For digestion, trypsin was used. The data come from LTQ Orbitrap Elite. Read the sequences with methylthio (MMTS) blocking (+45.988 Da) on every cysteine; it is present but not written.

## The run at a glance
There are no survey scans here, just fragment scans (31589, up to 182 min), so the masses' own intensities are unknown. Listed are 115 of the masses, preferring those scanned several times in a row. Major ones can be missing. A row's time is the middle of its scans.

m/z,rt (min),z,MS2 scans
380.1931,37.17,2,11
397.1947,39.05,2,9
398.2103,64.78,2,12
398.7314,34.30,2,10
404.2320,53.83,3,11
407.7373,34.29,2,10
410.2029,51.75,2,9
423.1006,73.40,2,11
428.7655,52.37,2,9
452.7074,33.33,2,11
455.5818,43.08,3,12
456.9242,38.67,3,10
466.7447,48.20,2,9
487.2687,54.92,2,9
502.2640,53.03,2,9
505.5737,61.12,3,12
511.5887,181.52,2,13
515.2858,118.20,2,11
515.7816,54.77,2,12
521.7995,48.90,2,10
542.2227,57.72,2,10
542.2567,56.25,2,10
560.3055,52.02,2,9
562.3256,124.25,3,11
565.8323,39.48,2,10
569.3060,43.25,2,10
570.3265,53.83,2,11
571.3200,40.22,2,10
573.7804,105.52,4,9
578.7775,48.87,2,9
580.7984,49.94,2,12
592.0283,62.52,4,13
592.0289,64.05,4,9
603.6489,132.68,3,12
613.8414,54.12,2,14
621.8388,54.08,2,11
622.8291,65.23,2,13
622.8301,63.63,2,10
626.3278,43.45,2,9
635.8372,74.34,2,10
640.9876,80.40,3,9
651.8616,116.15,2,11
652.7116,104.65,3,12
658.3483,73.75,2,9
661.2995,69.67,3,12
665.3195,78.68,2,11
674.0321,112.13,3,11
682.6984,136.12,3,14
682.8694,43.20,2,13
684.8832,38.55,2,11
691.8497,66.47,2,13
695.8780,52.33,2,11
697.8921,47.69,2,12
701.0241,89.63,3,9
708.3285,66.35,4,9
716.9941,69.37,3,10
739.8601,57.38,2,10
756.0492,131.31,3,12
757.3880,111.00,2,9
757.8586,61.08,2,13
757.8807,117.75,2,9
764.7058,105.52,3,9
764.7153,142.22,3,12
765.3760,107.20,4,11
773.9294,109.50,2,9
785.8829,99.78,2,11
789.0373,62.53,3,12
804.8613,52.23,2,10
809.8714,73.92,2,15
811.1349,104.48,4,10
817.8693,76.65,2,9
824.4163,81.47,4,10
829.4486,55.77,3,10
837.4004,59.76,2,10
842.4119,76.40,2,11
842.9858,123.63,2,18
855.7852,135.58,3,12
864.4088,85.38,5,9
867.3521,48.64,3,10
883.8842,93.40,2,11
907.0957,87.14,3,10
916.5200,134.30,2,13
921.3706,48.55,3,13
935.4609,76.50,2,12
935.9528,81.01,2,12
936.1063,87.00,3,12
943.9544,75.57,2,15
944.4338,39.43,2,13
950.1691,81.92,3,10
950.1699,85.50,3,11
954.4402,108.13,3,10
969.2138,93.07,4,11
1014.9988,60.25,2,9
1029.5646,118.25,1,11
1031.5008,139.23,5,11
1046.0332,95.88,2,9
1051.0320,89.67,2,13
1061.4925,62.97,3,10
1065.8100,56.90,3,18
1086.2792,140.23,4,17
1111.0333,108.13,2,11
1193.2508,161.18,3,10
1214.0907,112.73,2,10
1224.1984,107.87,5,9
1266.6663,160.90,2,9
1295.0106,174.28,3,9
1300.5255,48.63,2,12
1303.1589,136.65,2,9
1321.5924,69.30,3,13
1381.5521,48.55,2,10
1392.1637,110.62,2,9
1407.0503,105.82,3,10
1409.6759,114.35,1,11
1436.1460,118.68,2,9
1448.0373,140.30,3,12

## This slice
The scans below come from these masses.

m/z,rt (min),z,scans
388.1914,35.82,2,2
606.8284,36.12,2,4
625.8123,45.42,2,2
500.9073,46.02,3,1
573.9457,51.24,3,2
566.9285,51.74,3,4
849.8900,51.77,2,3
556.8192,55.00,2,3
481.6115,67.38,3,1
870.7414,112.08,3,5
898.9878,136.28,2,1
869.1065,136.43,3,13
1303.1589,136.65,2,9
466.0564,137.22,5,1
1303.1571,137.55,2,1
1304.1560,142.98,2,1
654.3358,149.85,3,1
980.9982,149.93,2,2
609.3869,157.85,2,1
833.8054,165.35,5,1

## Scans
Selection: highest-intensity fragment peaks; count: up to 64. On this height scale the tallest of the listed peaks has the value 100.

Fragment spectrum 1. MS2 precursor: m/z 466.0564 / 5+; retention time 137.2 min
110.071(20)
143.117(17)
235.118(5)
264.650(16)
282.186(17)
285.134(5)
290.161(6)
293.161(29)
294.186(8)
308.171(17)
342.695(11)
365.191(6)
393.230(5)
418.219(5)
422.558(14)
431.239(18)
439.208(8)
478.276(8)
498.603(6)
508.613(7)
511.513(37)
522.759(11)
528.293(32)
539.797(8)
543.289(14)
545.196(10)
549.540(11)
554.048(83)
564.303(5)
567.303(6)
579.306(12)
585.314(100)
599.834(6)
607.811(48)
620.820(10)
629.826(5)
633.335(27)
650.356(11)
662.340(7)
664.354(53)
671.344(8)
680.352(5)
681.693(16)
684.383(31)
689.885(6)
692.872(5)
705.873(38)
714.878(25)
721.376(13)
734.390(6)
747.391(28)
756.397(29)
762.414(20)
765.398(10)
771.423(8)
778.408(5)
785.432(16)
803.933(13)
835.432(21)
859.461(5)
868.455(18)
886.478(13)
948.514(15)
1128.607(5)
Matches:
1. LGIHGIEDLIHEITTVGPHFK | 0.99
Labelled peaks: immonium H at 110.071, a2 at 143.117, internal PH at 235.118, y4(2+) at 264.650, internal HF at 285.134, y5(2+) at 293.161, internal GIH at 308.171, y6(2+) at 342.695, internal GIHG at 365.191, b8(2+) at 418.219, y11(3+) at 422.558, y3 at 431.239, internal GPHF at 439.208, b5 at 478.276, y4 at 528.293, y15(3+) at 579.306, y5 at 585.314, b11(2+) at 599.834, y11(2+) at 633.335, b12(2+) at 664.354, y18(3+) at 681.693, y6 at 684.383, b14-18(2+) at 762.414, b14(2+) at 771.423, y7 at 785.432, y14(2+) at 803.933, b8 at 835.432, y15(2+) at 868.455, y8 at 886.478, b9 at 948.514, y10 at 1128.607

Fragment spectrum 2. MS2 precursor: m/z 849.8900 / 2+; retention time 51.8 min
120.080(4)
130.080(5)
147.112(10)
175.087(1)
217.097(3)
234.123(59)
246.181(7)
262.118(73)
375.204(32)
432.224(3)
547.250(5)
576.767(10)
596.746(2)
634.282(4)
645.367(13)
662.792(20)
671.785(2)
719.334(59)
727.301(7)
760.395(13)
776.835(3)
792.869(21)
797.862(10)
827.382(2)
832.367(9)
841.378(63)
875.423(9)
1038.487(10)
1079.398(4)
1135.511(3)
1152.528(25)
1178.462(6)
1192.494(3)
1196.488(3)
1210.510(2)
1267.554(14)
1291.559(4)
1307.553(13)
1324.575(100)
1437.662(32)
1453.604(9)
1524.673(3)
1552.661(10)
Matches:
1. NFIGDNYDDRDQVK | 0.99
Labelled peaks: immonium F at 120.080, y1 at 147.112, a2 at 234.123, y2 at 246.181, b2 at 262.118, b3 at 375.204, b4 at 432.224, b5 at 547.250, y9(2+) at 576.767, y10(2+) at 634.282, y5 at 645.367, y11(2+) at 662.792, y12(2+) at 719.334, b12(2+) at 727.301, y6 at 760.395, b13(2+) at 776.835, y13(2+) at 792.869, prec-17(2+) at 841.378, y7 at 875.423, y8 at 1038.487, y9-17 at 1135.511, y9 at 1152.528, b10-18 at 1192.494, b10 at 1210.510, y10 at 1267.554, y11 at 1324.575, y12 at 1437.662, b12 at 1453.604, a13 at 1524.673, b13 at 1552.661

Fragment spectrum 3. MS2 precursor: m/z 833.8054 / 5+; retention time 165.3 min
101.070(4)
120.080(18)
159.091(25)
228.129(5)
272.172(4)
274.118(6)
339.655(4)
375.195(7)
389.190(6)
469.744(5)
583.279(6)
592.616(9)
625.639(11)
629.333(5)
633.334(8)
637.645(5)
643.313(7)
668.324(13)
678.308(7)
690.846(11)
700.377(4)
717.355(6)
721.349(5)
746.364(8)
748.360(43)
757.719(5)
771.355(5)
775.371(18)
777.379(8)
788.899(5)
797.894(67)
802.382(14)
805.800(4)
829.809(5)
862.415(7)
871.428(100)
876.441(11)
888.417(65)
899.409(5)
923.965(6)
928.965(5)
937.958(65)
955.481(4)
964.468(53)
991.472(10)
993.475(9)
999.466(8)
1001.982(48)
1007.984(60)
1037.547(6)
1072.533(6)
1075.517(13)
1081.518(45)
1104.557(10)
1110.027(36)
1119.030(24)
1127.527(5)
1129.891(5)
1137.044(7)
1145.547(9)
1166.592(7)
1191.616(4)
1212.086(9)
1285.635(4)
Matches: no reliable match

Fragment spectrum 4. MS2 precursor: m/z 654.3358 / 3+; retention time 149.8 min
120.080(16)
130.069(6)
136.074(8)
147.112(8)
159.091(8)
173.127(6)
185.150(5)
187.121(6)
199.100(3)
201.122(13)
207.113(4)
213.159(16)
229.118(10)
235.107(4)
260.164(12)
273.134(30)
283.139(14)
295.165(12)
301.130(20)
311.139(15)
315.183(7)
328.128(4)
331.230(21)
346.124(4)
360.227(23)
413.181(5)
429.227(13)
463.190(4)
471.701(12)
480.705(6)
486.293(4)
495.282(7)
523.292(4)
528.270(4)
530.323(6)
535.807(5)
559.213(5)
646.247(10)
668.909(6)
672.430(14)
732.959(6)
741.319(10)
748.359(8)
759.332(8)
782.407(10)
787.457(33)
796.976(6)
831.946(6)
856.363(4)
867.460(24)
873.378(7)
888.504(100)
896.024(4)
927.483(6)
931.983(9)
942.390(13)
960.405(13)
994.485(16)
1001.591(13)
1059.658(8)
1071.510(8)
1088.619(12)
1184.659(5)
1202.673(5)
Matches:
1. NWEESLNSLTDDLIALK | 0.99
Labelled peaks: y1 at 147.112, immonium W at 159.091, internal SL-28 at 173.127, internal SL at 201.122, internal DL at 229.118, a2 at 273.134, b2 at 301.130, internal EES at 346.124, y10-18(2+) at 535.807, b4 at 559.213, b5 at 646.247, y6 at 672.430, b6-18 at 741.319, b6 at 759.332, y7 at 787.457, b7 at 873.378, y8 at 888.504, b8-18 at 942.390, b8 at 960.405, y9 at 1001.591, y10 at 1088.619, y11-18 at 1184.659, y11 at 1202.673

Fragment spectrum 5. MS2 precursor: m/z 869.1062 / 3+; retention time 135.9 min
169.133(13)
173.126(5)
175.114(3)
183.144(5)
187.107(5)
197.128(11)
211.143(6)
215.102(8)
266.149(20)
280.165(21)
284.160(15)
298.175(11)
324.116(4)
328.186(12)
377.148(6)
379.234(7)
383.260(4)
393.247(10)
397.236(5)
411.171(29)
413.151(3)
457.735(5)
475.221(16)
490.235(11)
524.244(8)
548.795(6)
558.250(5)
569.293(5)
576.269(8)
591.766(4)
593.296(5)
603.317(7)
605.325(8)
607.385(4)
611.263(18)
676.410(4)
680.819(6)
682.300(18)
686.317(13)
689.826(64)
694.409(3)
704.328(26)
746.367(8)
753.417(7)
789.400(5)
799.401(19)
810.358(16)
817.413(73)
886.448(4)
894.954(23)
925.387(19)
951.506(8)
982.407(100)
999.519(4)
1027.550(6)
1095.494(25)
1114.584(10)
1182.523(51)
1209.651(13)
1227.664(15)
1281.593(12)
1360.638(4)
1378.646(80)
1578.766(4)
Matches: no reliable match

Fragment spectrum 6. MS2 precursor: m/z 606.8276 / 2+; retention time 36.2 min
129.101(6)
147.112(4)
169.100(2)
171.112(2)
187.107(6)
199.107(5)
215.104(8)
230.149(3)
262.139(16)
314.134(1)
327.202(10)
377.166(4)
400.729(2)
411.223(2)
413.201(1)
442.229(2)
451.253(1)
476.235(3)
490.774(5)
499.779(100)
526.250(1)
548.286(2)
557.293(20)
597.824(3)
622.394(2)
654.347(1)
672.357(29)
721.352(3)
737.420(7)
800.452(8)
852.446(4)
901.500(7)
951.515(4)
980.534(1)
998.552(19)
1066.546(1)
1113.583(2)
Matches:
1. VDPTKPVVDDK | 0.99
Labelled peaks: y1-18 at 129.101, y1 at 147.112, internal PT-28 at 171.112, a2 at 187.107, internal PT at 199.107, b2 at 215.104, internal TK at 230.149, y2 at 262.139, internal DPT at 314.134, internal PTK at 327.202, y3 at 377.166, y7(2+) at 400.729, internal PVVD at 411.223, b4 at 413.201, internal DPTK at 442.229, y8(2+) at 451.253, y4 at 476.235, y9-18(2+) at 490.774, y9(2+) at 499.779, internal PVVDD at 526.250, y10-18(2+) at 548.286, y10(2+) at 557.293, prec-18(2+) at 597.824, internal PTKPVV at 622.394, y6-18 at 654.347, y6 at 672.357, b7 at 737.420, y7 at 800.452, y8 at 901.500, b9 at 951.515, y9-18 at 980.534, y9 at 998.552, b10 at 1066.546, y10 at 1113.583

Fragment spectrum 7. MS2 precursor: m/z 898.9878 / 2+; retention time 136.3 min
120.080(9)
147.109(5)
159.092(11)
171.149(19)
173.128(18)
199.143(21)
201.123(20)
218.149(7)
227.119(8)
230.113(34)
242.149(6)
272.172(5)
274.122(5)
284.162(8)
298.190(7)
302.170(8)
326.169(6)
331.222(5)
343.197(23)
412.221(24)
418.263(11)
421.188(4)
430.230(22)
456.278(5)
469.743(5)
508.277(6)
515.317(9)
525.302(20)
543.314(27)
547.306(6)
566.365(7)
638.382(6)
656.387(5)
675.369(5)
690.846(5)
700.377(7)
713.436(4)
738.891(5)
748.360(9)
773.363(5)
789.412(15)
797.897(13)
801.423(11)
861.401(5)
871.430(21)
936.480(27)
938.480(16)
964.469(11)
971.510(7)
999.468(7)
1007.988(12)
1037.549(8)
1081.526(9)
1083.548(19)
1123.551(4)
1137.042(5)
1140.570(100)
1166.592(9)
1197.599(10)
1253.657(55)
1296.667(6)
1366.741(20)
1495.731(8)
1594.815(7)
Matches:
1. SITQLLGFFNQESLAK as its M+1 isotope | 0.99
Labelled peaks: immonium F at 120.080, a2 at 173.128, b2 at 201.123, y2 at 218.149, internal TQ at 230.113, internal QL at 242.149, b3-18 at 284.162, b3 at 302.170, internal ITQ at 343.197, b4-18 at 412.221, y4 at 418.263, b4 at 430.230, a5 at 515.317, b5-18 at 525.302, b5 at 543.314, y5 at 547.306, b6-18 at 638.382, y6 at 675.369, y13-18(2+) at 738.891, y7 at 789.412, y8 at 936.480, y9 at 1083.548, y10-17 at 1123.551, y10 at 1140.570, y11 at 1253.657, y12 at 1366.741

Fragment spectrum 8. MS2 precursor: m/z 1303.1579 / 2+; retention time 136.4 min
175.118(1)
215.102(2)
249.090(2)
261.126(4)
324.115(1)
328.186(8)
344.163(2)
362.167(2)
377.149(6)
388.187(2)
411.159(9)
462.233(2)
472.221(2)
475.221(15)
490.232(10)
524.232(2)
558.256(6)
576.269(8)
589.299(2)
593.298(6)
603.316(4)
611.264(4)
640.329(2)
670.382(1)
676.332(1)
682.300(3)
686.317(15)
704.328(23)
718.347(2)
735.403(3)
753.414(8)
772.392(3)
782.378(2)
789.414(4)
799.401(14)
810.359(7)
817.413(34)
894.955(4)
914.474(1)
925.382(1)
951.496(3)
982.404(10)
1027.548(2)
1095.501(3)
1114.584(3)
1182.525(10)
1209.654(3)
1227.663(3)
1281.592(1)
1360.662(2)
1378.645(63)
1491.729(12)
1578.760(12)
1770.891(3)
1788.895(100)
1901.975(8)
Matches: no peptide assigned

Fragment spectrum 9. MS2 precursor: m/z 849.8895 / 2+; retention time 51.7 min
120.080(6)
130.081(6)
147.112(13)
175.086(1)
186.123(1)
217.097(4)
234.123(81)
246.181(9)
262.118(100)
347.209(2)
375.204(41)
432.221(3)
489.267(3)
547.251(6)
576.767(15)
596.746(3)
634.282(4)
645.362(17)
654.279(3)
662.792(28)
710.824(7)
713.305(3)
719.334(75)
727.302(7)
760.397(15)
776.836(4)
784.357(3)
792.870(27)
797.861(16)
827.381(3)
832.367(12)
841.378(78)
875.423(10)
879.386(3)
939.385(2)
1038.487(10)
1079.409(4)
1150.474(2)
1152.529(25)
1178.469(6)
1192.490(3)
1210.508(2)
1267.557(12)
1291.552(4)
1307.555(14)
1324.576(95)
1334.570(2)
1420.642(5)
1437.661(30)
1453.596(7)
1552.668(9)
Same precursor as scan 2 and at about the same time. The peaks in common include that scan's y9(2+), y10, y10(2+), y11, y11(2+), y12, y12(2+) and y13(2+).
Matches:
1. NFIGDNYDDRDQVK | 0.99
Labelled peaks: immonium F at 120.080, y1 at 147.112, a2 at 234.123, y2 at 246.181, b2 at 262.118, a3 at 347.209, b3 at 375.204, b4 at 432.221, y4 at 489.267, b5 at 547.251, y9(2+) at 576.767, y10(2+) at 634.282, y5 at 645.362, y11(2+) at 662.792, y12-17(2+) at 710.824, y12(2+) at 719.334, b12(2+) at 727.302, y6 at 760.397, b13(2+) at 776.836, y13-17(2+) at 784.357, y13(2+) at 792.870, prec-17(2+) at 841.378, y7 at 875.423, b8 at 939.385, y8 at 1038.487, y9 at 1152.529, b10 at 1210.508, y10 at 1267.557, y11 at 1324.576, y12-17 at 1420.642, y12 at 1437.661, b12 at 1453.596, b13 at 1552.668

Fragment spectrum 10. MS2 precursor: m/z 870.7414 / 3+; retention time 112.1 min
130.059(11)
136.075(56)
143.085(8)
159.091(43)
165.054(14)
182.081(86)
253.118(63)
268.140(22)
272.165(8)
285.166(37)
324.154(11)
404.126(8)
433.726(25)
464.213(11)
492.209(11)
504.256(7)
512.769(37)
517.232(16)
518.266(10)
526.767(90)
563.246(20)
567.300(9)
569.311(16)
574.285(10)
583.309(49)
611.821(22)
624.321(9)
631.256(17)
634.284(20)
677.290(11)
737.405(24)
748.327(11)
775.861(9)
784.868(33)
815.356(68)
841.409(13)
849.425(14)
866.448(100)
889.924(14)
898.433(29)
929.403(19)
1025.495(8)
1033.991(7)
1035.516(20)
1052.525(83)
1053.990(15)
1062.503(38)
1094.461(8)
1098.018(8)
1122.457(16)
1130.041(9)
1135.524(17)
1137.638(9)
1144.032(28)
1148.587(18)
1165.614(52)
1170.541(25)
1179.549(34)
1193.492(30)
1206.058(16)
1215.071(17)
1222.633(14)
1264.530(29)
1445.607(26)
Matches: no reliable match

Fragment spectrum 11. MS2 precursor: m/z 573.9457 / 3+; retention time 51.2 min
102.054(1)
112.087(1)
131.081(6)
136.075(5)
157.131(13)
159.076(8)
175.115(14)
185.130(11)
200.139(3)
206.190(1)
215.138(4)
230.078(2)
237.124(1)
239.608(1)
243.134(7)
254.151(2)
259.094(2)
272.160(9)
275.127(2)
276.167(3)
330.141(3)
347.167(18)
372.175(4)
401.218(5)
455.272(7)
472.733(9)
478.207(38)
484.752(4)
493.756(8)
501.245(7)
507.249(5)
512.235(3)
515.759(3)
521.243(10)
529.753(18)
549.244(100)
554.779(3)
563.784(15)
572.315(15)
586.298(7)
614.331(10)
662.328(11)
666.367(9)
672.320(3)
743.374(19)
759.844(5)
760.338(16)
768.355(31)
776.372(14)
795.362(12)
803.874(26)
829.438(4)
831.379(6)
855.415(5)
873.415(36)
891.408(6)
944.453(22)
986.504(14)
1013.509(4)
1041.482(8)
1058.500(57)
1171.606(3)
Matches:
1. LANRPNYDNIAMGDR | 0.99
Labelled peaks: immonium R-17 at 112.087, immonium Y at 136.075, a2 at 157.131, b2 at 185.130, internal DN at 230.078, y4(2+) at 239.608, y5(2+) at 275.127, y3-17 at 330.141, y3 at 347.167, b4 at 455.272, b8(2+) at 472.733, y4 at 478.207, b9-17(2+) at 521.243, b9(2+) at 529.753, y5 at 549.244, b10(2+) at 586.298, y6 at 662.328, b6 at 666.367, y13-17(2+) at 759.844, y13(2+) at 768.355, y7 at 776.372, y14-17(2+) at 795.362, y14(2+) at 803.874, b7 at 829.438, y8 at 891.408, b8 at 944.453, b9-17 at 1041.482, b9 at 1058.500

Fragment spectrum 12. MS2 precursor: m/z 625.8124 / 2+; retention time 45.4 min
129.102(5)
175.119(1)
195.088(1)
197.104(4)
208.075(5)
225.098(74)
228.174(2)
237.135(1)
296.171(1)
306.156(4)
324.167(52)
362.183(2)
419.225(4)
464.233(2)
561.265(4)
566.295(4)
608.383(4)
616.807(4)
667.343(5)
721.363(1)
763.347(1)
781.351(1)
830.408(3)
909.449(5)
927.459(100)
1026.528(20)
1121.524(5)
Matches:
1. SHVPYTFGGGTK | 0.99
Labelled peaks: y1-18 at 129.102, a2 at 197.104, b2 at 225.098, internal HV at 237.135, a3 at 296.171, b3-18 at 306.156, b3 at 324.167, y5 at 419.225, y9(2+) at 464.233, y6 at 566.295, prec-18(2+) at 616.807, y7 at 667.343, y8 at 830.408, y9-18 at 909.449, y9 at 927.459, y10 at 1026.528

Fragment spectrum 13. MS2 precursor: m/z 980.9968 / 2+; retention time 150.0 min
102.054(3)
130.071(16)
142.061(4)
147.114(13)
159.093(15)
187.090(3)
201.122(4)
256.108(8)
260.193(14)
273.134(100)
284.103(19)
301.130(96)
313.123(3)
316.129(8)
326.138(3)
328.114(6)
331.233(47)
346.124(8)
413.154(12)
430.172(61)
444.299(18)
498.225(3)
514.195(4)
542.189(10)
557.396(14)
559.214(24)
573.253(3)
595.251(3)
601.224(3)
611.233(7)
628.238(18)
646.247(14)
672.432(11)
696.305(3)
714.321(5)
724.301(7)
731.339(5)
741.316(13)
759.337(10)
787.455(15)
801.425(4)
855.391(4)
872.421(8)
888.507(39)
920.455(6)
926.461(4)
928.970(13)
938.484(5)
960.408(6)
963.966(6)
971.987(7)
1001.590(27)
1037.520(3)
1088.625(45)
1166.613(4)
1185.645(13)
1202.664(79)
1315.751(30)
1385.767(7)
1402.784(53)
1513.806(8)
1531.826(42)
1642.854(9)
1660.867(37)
The same neutral mass as scan 4, in a different charge state and at about the same time. The peaks in common include scan 4's b8, y1, y6, y7, y8, y9, y10 and y11.
Matches:
1. NWEESLNSLTDDLIALK | 0.99
Labelled peaks: immonium E at 102.054, y1 at 147.114, immonium W at 159.093, internal SL at 201.122, y2 at 260.193, a2 at 273.134, b2-17 at 284.103, b2 at 301.130, internal WE at 316.129, internal EES-18 at 328.114, y3 at 331.233, internal EES at 346.124, b3 at 430.172, b4-17 at 542.189, y5 at 557.396, b4 at 559.214, b5-18 at 628.238, b5 at 646.247, y6 at 672.432, a6 at 731.339, b6-18 at 741.316, b6 at 759.337, y7 at 787.455, y8 at 888.507, b8 at 960.408, prec-18(2+) at 971.987, y9 at 1001.590, y10 at 1088.625, y11-17 at 1185.645, y11 at 1202.664, y12 at 1315.751, y13-17 at 1385.767, y13 at 1402.784, y14-18 at 1513.806, y14 at 1531.826, y15-18 at 1642.854, y15 at 1660.867

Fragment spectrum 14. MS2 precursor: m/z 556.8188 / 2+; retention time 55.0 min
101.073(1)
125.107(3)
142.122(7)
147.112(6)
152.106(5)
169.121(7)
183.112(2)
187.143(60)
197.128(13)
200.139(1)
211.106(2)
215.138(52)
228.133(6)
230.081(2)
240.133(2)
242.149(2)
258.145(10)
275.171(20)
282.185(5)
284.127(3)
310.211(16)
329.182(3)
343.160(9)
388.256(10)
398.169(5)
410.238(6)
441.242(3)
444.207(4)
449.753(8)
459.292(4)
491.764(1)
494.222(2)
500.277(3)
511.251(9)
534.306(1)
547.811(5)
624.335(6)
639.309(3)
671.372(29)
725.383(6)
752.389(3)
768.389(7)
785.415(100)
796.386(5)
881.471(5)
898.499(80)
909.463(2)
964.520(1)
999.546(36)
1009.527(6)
Matches:
1. LTINDPAIQK | 0.99
Labelled peaks: y1 at 147.112, a2 at 187.143, b2-18 at 197.128, internal IN-28 at 200.139, b2 at 215.138, internal IN at 228.133, internal IQ at 242.149, y2-17 at 258.145, y2 at 275.171, internal DPA at 284.127, b3-18 at 310.211, internal TIN at 329.182, internal IND at 343.160, y3 at 388.256, internal NDPA at 398.169, internal PAIQ at 410.238, y8-17(2+) at 441.242, internal TIND at 444.207, y8(2+) at 449.753, y4 at 459.292, y9-17(2+) at 491.764, y9(2+) at 500.277, prec-18(2+) at 547.811, y6 at 671.372, b7 at 725.383, y7-17 at 768.389, y7 at 785.415, y8-17 at 881.471, y8 at 898.499, y9 at 999.546

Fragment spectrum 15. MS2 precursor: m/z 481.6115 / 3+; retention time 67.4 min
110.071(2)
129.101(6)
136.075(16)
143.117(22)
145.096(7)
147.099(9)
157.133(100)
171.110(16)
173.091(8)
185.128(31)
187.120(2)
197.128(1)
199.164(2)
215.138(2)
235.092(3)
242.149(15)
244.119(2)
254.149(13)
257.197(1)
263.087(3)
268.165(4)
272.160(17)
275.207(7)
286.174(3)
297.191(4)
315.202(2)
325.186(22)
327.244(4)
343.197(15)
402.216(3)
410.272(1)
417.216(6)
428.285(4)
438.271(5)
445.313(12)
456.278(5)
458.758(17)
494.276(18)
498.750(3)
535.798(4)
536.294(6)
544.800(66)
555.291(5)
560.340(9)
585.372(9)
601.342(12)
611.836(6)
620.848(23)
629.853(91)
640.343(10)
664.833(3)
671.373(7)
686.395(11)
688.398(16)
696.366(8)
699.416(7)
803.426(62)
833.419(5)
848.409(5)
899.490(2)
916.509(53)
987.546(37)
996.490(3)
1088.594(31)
Matches:
1. ALGLTAIDQDGLKK | 0.99
Labelled peaks: y1-18 at 129.101, internal TA-28 at 145.096, a2 at 157.133, internal TA at 173.091, b2 at 185.128, internal LT-18 at 197.128, internal LT at 215.138, b3 at 242.149, y2-18 at 257.197, internal LTA-18 at 268.165, y5-17(2+) at 272.160, y2 at 275.207, internal LTA at 286.174, internal GLTA at 343.197, y7(2+) at 402.216, y4-17 at 428.285, b5-18 at 438.271, y4 at 445.313, b5 at 456.278, y8(2+) at 458.758, y9(2+) at 494.276, y10-18(2+) at 535.798, y10(2+) at 544.800, y5 at 560.340, y11(2+) at 601.342, y12-18(2+) at 620.848, y12(2+) at 629.853, b13-17(2+) at 640.343, y6-17 at 671.373, y13(2+) at 686.395, y6 at 688.398, y7 at 803.426, y8-17 at 899.490, y8 at 916.509, y9 at 987.546, y10 at 1088.594

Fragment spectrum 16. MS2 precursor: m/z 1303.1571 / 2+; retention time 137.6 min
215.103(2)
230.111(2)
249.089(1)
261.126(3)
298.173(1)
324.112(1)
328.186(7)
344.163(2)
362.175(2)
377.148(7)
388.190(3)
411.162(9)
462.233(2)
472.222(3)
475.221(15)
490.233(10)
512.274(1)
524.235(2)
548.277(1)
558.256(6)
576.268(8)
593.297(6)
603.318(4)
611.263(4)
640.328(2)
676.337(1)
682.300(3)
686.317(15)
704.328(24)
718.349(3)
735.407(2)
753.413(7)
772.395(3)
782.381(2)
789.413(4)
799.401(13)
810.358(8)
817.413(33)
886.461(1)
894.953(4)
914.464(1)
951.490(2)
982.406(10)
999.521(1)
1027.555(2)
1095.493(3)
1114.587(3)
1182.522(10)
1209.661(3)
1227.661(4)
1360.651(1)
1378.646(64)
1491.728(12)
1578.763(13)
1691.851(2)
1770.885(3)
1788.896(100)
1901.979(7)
Matches: unassigned

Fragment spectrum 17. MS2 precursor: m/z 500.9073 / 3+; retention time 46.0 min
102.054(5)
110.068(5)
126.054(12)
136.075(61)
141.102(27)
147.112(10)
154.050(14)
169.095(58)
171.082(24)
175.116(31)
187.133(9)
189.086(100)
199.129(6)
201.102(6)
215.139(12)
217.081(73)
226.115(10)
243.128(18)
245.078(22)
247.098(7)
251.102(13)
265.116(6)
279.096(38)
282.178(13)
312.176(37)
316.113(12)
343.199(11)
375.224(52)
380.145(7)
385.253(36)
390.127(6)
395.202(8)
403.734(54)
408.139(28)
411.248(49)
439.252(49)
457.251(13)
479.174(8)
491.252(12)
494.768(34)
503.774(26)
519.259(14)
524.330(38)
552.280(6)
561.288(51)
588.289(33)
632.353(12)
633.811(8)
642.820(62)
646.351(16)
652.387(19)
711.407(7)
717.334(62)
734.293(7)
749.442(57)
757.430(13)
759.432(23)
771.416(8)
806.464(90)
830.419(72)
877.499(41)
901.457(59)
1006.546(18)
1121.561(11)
Matches:
1. SEYDEAGPQIVHR | 0.99
Labelled peaks: immonium E at 102.054, immonium Y at 136.075, y1 at 175.116, a2 at 189.086, b2 at 217.081, internal DE at 245.078, internal YD-28 at 251.102, internal YD at 279.096, y2 at 312.176, internal DEA at 316.113, y6(2+) at 375.224, b3 at 380.145, internal EYD-18 at 390.127, y7(2+) at 403.734, internal EYD at 408.139, y3 at 411.248, y8(2+) at 439.252, internal YDEA at 479.174, y9-18(2+) at 494.768, y9(2+) at 503.774, y4 at 524.330, y10-18(2+) at 552.280, y10(2+) at 561.288, y11-18(2+) at 633.811, y11(2+) at 642.820, y5 at 652.387, y6 at 749.442, y7 at 806.464, y8 at 877.499, y9 at 1006.546, y10 at 1121.561

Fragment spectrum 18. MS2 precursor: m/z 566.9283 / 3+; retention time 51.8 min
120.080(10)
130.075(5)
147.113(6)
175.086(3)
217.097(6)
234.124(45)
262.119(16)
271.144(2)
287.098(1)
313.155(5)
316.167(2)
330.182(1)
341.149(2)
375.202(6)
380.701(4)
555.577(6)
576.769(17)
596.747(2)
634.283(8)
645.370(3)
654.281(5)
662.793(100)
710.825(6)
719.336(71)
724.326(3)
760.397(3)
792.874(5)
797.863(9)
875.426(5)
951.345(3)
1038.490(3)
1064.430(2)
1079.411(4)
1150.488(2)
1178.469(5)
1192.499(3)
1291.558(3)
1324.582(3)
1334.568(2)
Same neutral mass as scan 9, in a different charge state and at about the same time. The peaks in common include that scan's y7, y8, y9(2+), y10(2+), y11, y11(2+), y12(2+) and y13(2+).
Matches:
1. NFIGDNYDDRDQVK | 0.99
Labelled peaks: immonium F at 120.080, y1 at 147.113, a2 at 234.124, b2 at 262.119, internal GDN at 287.098, b3 at 375.202, y6(2+) at 380.701, y9(2+) at 576.769, y10(2+) at 634.283, y5 at 645.370, y11(2+) at 662.793, y12-17(2+) at 710.825, y12(2+) at 719.336, y6 at 760.397, y13(2+) at 792.874, y7 at 875.426, y8 at 1038.490, b10-18 at 1192.499, y11 at 1324.582

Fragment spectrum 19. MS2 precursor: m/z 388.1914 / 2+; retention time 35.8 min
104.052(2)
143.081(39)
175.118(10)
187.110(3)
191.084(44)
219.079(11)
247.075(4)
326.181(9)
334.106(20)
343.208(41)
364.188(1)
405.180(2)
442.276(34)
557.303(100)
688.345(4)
Matches:
1. SMDVPAR | 0.99
Labelled peaks: immonium M at 104.052, y1 at 175.118, a2 at 191.084, b2 at 219.079, internal MD at 247.075, y3-17 at 326.181, b3 at 334.106, y3 at 343.208, y4 at 442.276, y5 at 557.303, y6 at 688.345

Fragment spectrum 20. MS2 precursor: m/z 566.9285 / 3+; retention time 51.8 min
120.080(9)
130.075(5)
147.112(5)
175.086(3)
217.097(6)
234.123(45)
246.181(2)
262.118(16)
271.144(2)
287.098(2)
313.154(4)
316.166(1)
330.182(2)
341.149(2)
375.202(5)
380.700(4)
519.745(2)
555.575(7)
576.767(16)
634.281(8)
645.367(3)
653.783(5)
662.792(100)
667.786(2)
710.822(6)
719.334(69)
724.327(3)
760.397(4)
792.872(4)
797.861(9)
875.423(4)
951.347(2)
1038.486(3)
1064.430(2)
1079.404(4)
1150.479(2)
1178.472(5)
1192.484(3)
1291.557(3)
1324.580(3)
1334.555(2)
The same precursor as scan 18 and at about the same time. Shared peaks include scan 18's y7, y8, y9(2+), y10(2+), y11, y11(2+), y12(2+) and y13(2+).
Matches:
1. NFIGDNYDDRDQVK | 0.99
Labelled peaks: immonium F at 120.080, y1 at 147.112, a2 at 234.123, y2 at 246.181, b2 at 262.118, internal GDN at 287.098, b3 at 375.202, y6(2+) at 380.700, y8(2+) at 519.745, y9(2+) at 576.767, y10(2+) at 634.281, y5 at 645.367, y11-18(2+) at 653.783, y11(2+) at 662.792, y12-17(2+) at 710.822, y12(2+) at 719.334, y6 at 760.397, y13(2+) at 792.872, y7 at 875.423, y8 at 1038.486, y11 at 1324.580

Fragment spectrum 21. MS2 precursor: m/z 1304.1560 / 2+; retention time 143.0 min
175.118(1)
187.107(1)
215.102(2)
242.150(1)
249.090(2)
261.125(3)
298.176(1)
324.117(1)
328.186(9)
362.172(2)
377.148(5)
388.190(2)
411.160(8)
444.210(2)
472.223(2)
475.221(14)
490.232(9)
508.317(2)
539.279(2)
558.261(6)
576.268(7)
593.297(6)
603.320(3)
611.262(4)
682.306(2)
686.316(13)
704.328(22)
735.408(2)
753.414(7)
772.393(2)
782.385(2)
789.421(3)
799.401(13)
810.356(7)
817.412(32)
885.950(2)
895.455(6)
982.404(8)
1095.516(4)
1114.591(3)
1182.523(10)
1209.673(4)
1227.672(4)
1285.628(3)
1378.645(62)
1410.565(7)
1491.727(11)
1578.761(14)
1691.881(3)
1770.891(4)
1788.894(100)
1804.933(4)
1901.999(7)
Matches:
1. DILM[Oxidation]TQTPLSLPVSLGDQASISCR | 0.90
Labelled peaks: y1 at 175.118, internal VS at 187.107, internal M[Oxidation]T at 249.090, internal LM[Oxidation] at 261.125, internal PLS at 298.176, y2 at 324.117, internal LM[Oxidation]T at 362.172, internal M[Oxidation]TQ at 377.148, internal LM[Oxidation]TQ at 490.232, y5 at 611.262, y6 at 682.306, y7 at 810.356, y17-18(2+) at 885.950, y9 at 982.404, y11 at 1182.523, y13 at 1378.645, y14 at 1491.727, y15 at 1578.761, y17-18 at 1770.891, y17 at 1788.894

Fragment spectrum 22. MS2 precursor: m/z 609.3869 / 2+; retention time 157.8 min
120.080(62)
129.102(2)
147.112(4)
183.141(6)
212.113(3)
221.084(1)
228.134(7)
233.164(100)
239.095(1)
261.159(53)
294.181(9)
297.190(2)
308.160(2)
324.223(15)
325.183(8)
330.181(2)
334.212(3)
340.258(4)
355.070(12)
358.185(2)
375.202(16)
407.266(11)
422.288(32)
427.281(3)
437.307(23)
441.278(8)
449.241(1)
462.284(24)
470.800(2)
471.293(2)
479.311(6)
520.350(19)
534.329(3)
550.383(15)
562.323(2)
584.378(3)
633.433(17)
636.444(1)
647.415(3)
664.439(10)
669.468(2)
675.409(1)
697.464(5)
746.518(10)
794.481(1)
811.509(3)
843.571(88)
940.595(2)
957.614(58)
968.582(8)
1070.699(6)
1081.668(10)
Matches:
1. FLNPIILLFK | 0.99
Labelled peaks: immonium F at 120.080, y1-18 at 129.102, y1 at 147.112, internal LN at 228.134, a2 at 233.164, b2 at 261.159, y2 at 294.181, internal IIL at 340.258, b3 at 375.202, y3 at 407.266, y7(2+) at 422.288, y8-17(2+) at 470.800, y8(2+) at 479.311, y4 at 520.350, y5 at 633.433, internal PIILLF at 697.464, y6 at 746.518, b7-17 at 794.481, b7 at 811.509, y7 at 843.571, y8-17 at 940.595, y8 at 957.614, y9 at 1070.699

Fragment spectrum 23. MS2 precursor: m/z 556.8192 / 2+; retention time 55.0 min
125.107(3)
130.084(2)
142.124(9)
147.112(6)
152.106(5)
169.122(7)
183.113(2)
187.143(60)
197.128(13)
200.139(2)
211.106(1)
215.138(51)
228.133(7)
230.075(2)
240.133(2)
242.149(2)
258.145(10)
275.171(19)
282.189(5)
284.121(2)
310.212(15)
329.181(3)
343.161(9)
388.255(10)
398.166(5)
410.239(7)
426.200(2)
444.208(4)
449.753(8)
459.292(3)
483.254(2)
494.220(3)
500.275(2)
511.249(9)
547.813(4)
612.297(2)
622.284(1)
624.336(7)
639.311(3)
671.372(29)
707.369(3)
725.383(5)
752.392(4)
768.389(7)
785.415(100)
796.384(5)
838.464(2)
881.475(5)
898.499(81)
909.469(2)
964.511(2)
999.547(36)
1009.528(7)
The same precursor as scan 14 and at about the same time. The peaks in common include scan 14's y3, y4, y6, y7, y8, y8(2+), y9 and y9(2+).
Matches:
1. LTINDPAIQK | 0.99
Labelled peaks: y1-17 at 130.084, y1 at 147.112, a2 at 187.143, b2-18 at 197.128, internal IN-28 at 200.139, b2 at 215.138, internal IN at 228.133, internal ND at 230.075, internal IQ at 242.149, y2-17 at 258.145, y2 at 275.171, internal DPA at 284.121, b3-18 at 310.212, internal TIN at 329.181, internal IND at 343.161, y3 at 388.255, internal NDPA at 398.166, internal PAIQ at 410.239, internal TIND at 444.208, y8(2+) at 449.753, y4 at 459.292, y9(2+) at 500.275, prec-18(2+) at 547.813, y6 at 671.372, b7-18 at 707.369, b7 at 725.383, y7-17 at 768.389, y7 at 785.415, b8 at 838.464, y8-17 at 881.475, y8 at 898.499, y9 at 999.547

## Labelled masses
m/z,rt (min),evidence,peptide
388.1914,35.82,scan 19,SMDVPAR
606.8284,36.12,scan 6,VDPTKPVVDDK
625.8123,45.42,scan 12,SHVPYTFGGGTK
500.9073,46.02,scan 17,SEYDEAGPQIVHR
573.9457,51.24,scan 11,LANRPNYDNIAMGDR
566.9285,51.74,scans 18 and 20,NFIGDNYDDRDQVK
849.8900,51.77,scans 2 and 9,NFIGDNYDDRDQVK
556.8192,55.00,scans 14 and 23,LTINDPAIQK
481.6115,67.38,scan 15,ALGLTAIDQDGLKK
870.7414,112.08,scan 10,not assigned
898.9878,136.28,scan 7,SITQLLGFFNQESLAK as its M+1 isotope
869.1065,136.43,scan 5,not assigned
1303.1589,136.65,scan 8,not assigned
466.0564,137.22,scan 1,LGIHGIEDLIHEITTVGPHFK
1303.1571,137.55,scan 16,not assigned
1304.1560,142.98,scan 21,DILM[Oxidation]TQTPLSLPVSLGDQASISCR
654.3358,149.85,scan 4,NWEESLNSLTDDLIALK
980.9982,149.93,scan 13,NWEESLNSLTDDLIALK
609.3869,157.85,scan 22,FLNPIILLFK
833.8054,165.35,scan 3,not assigned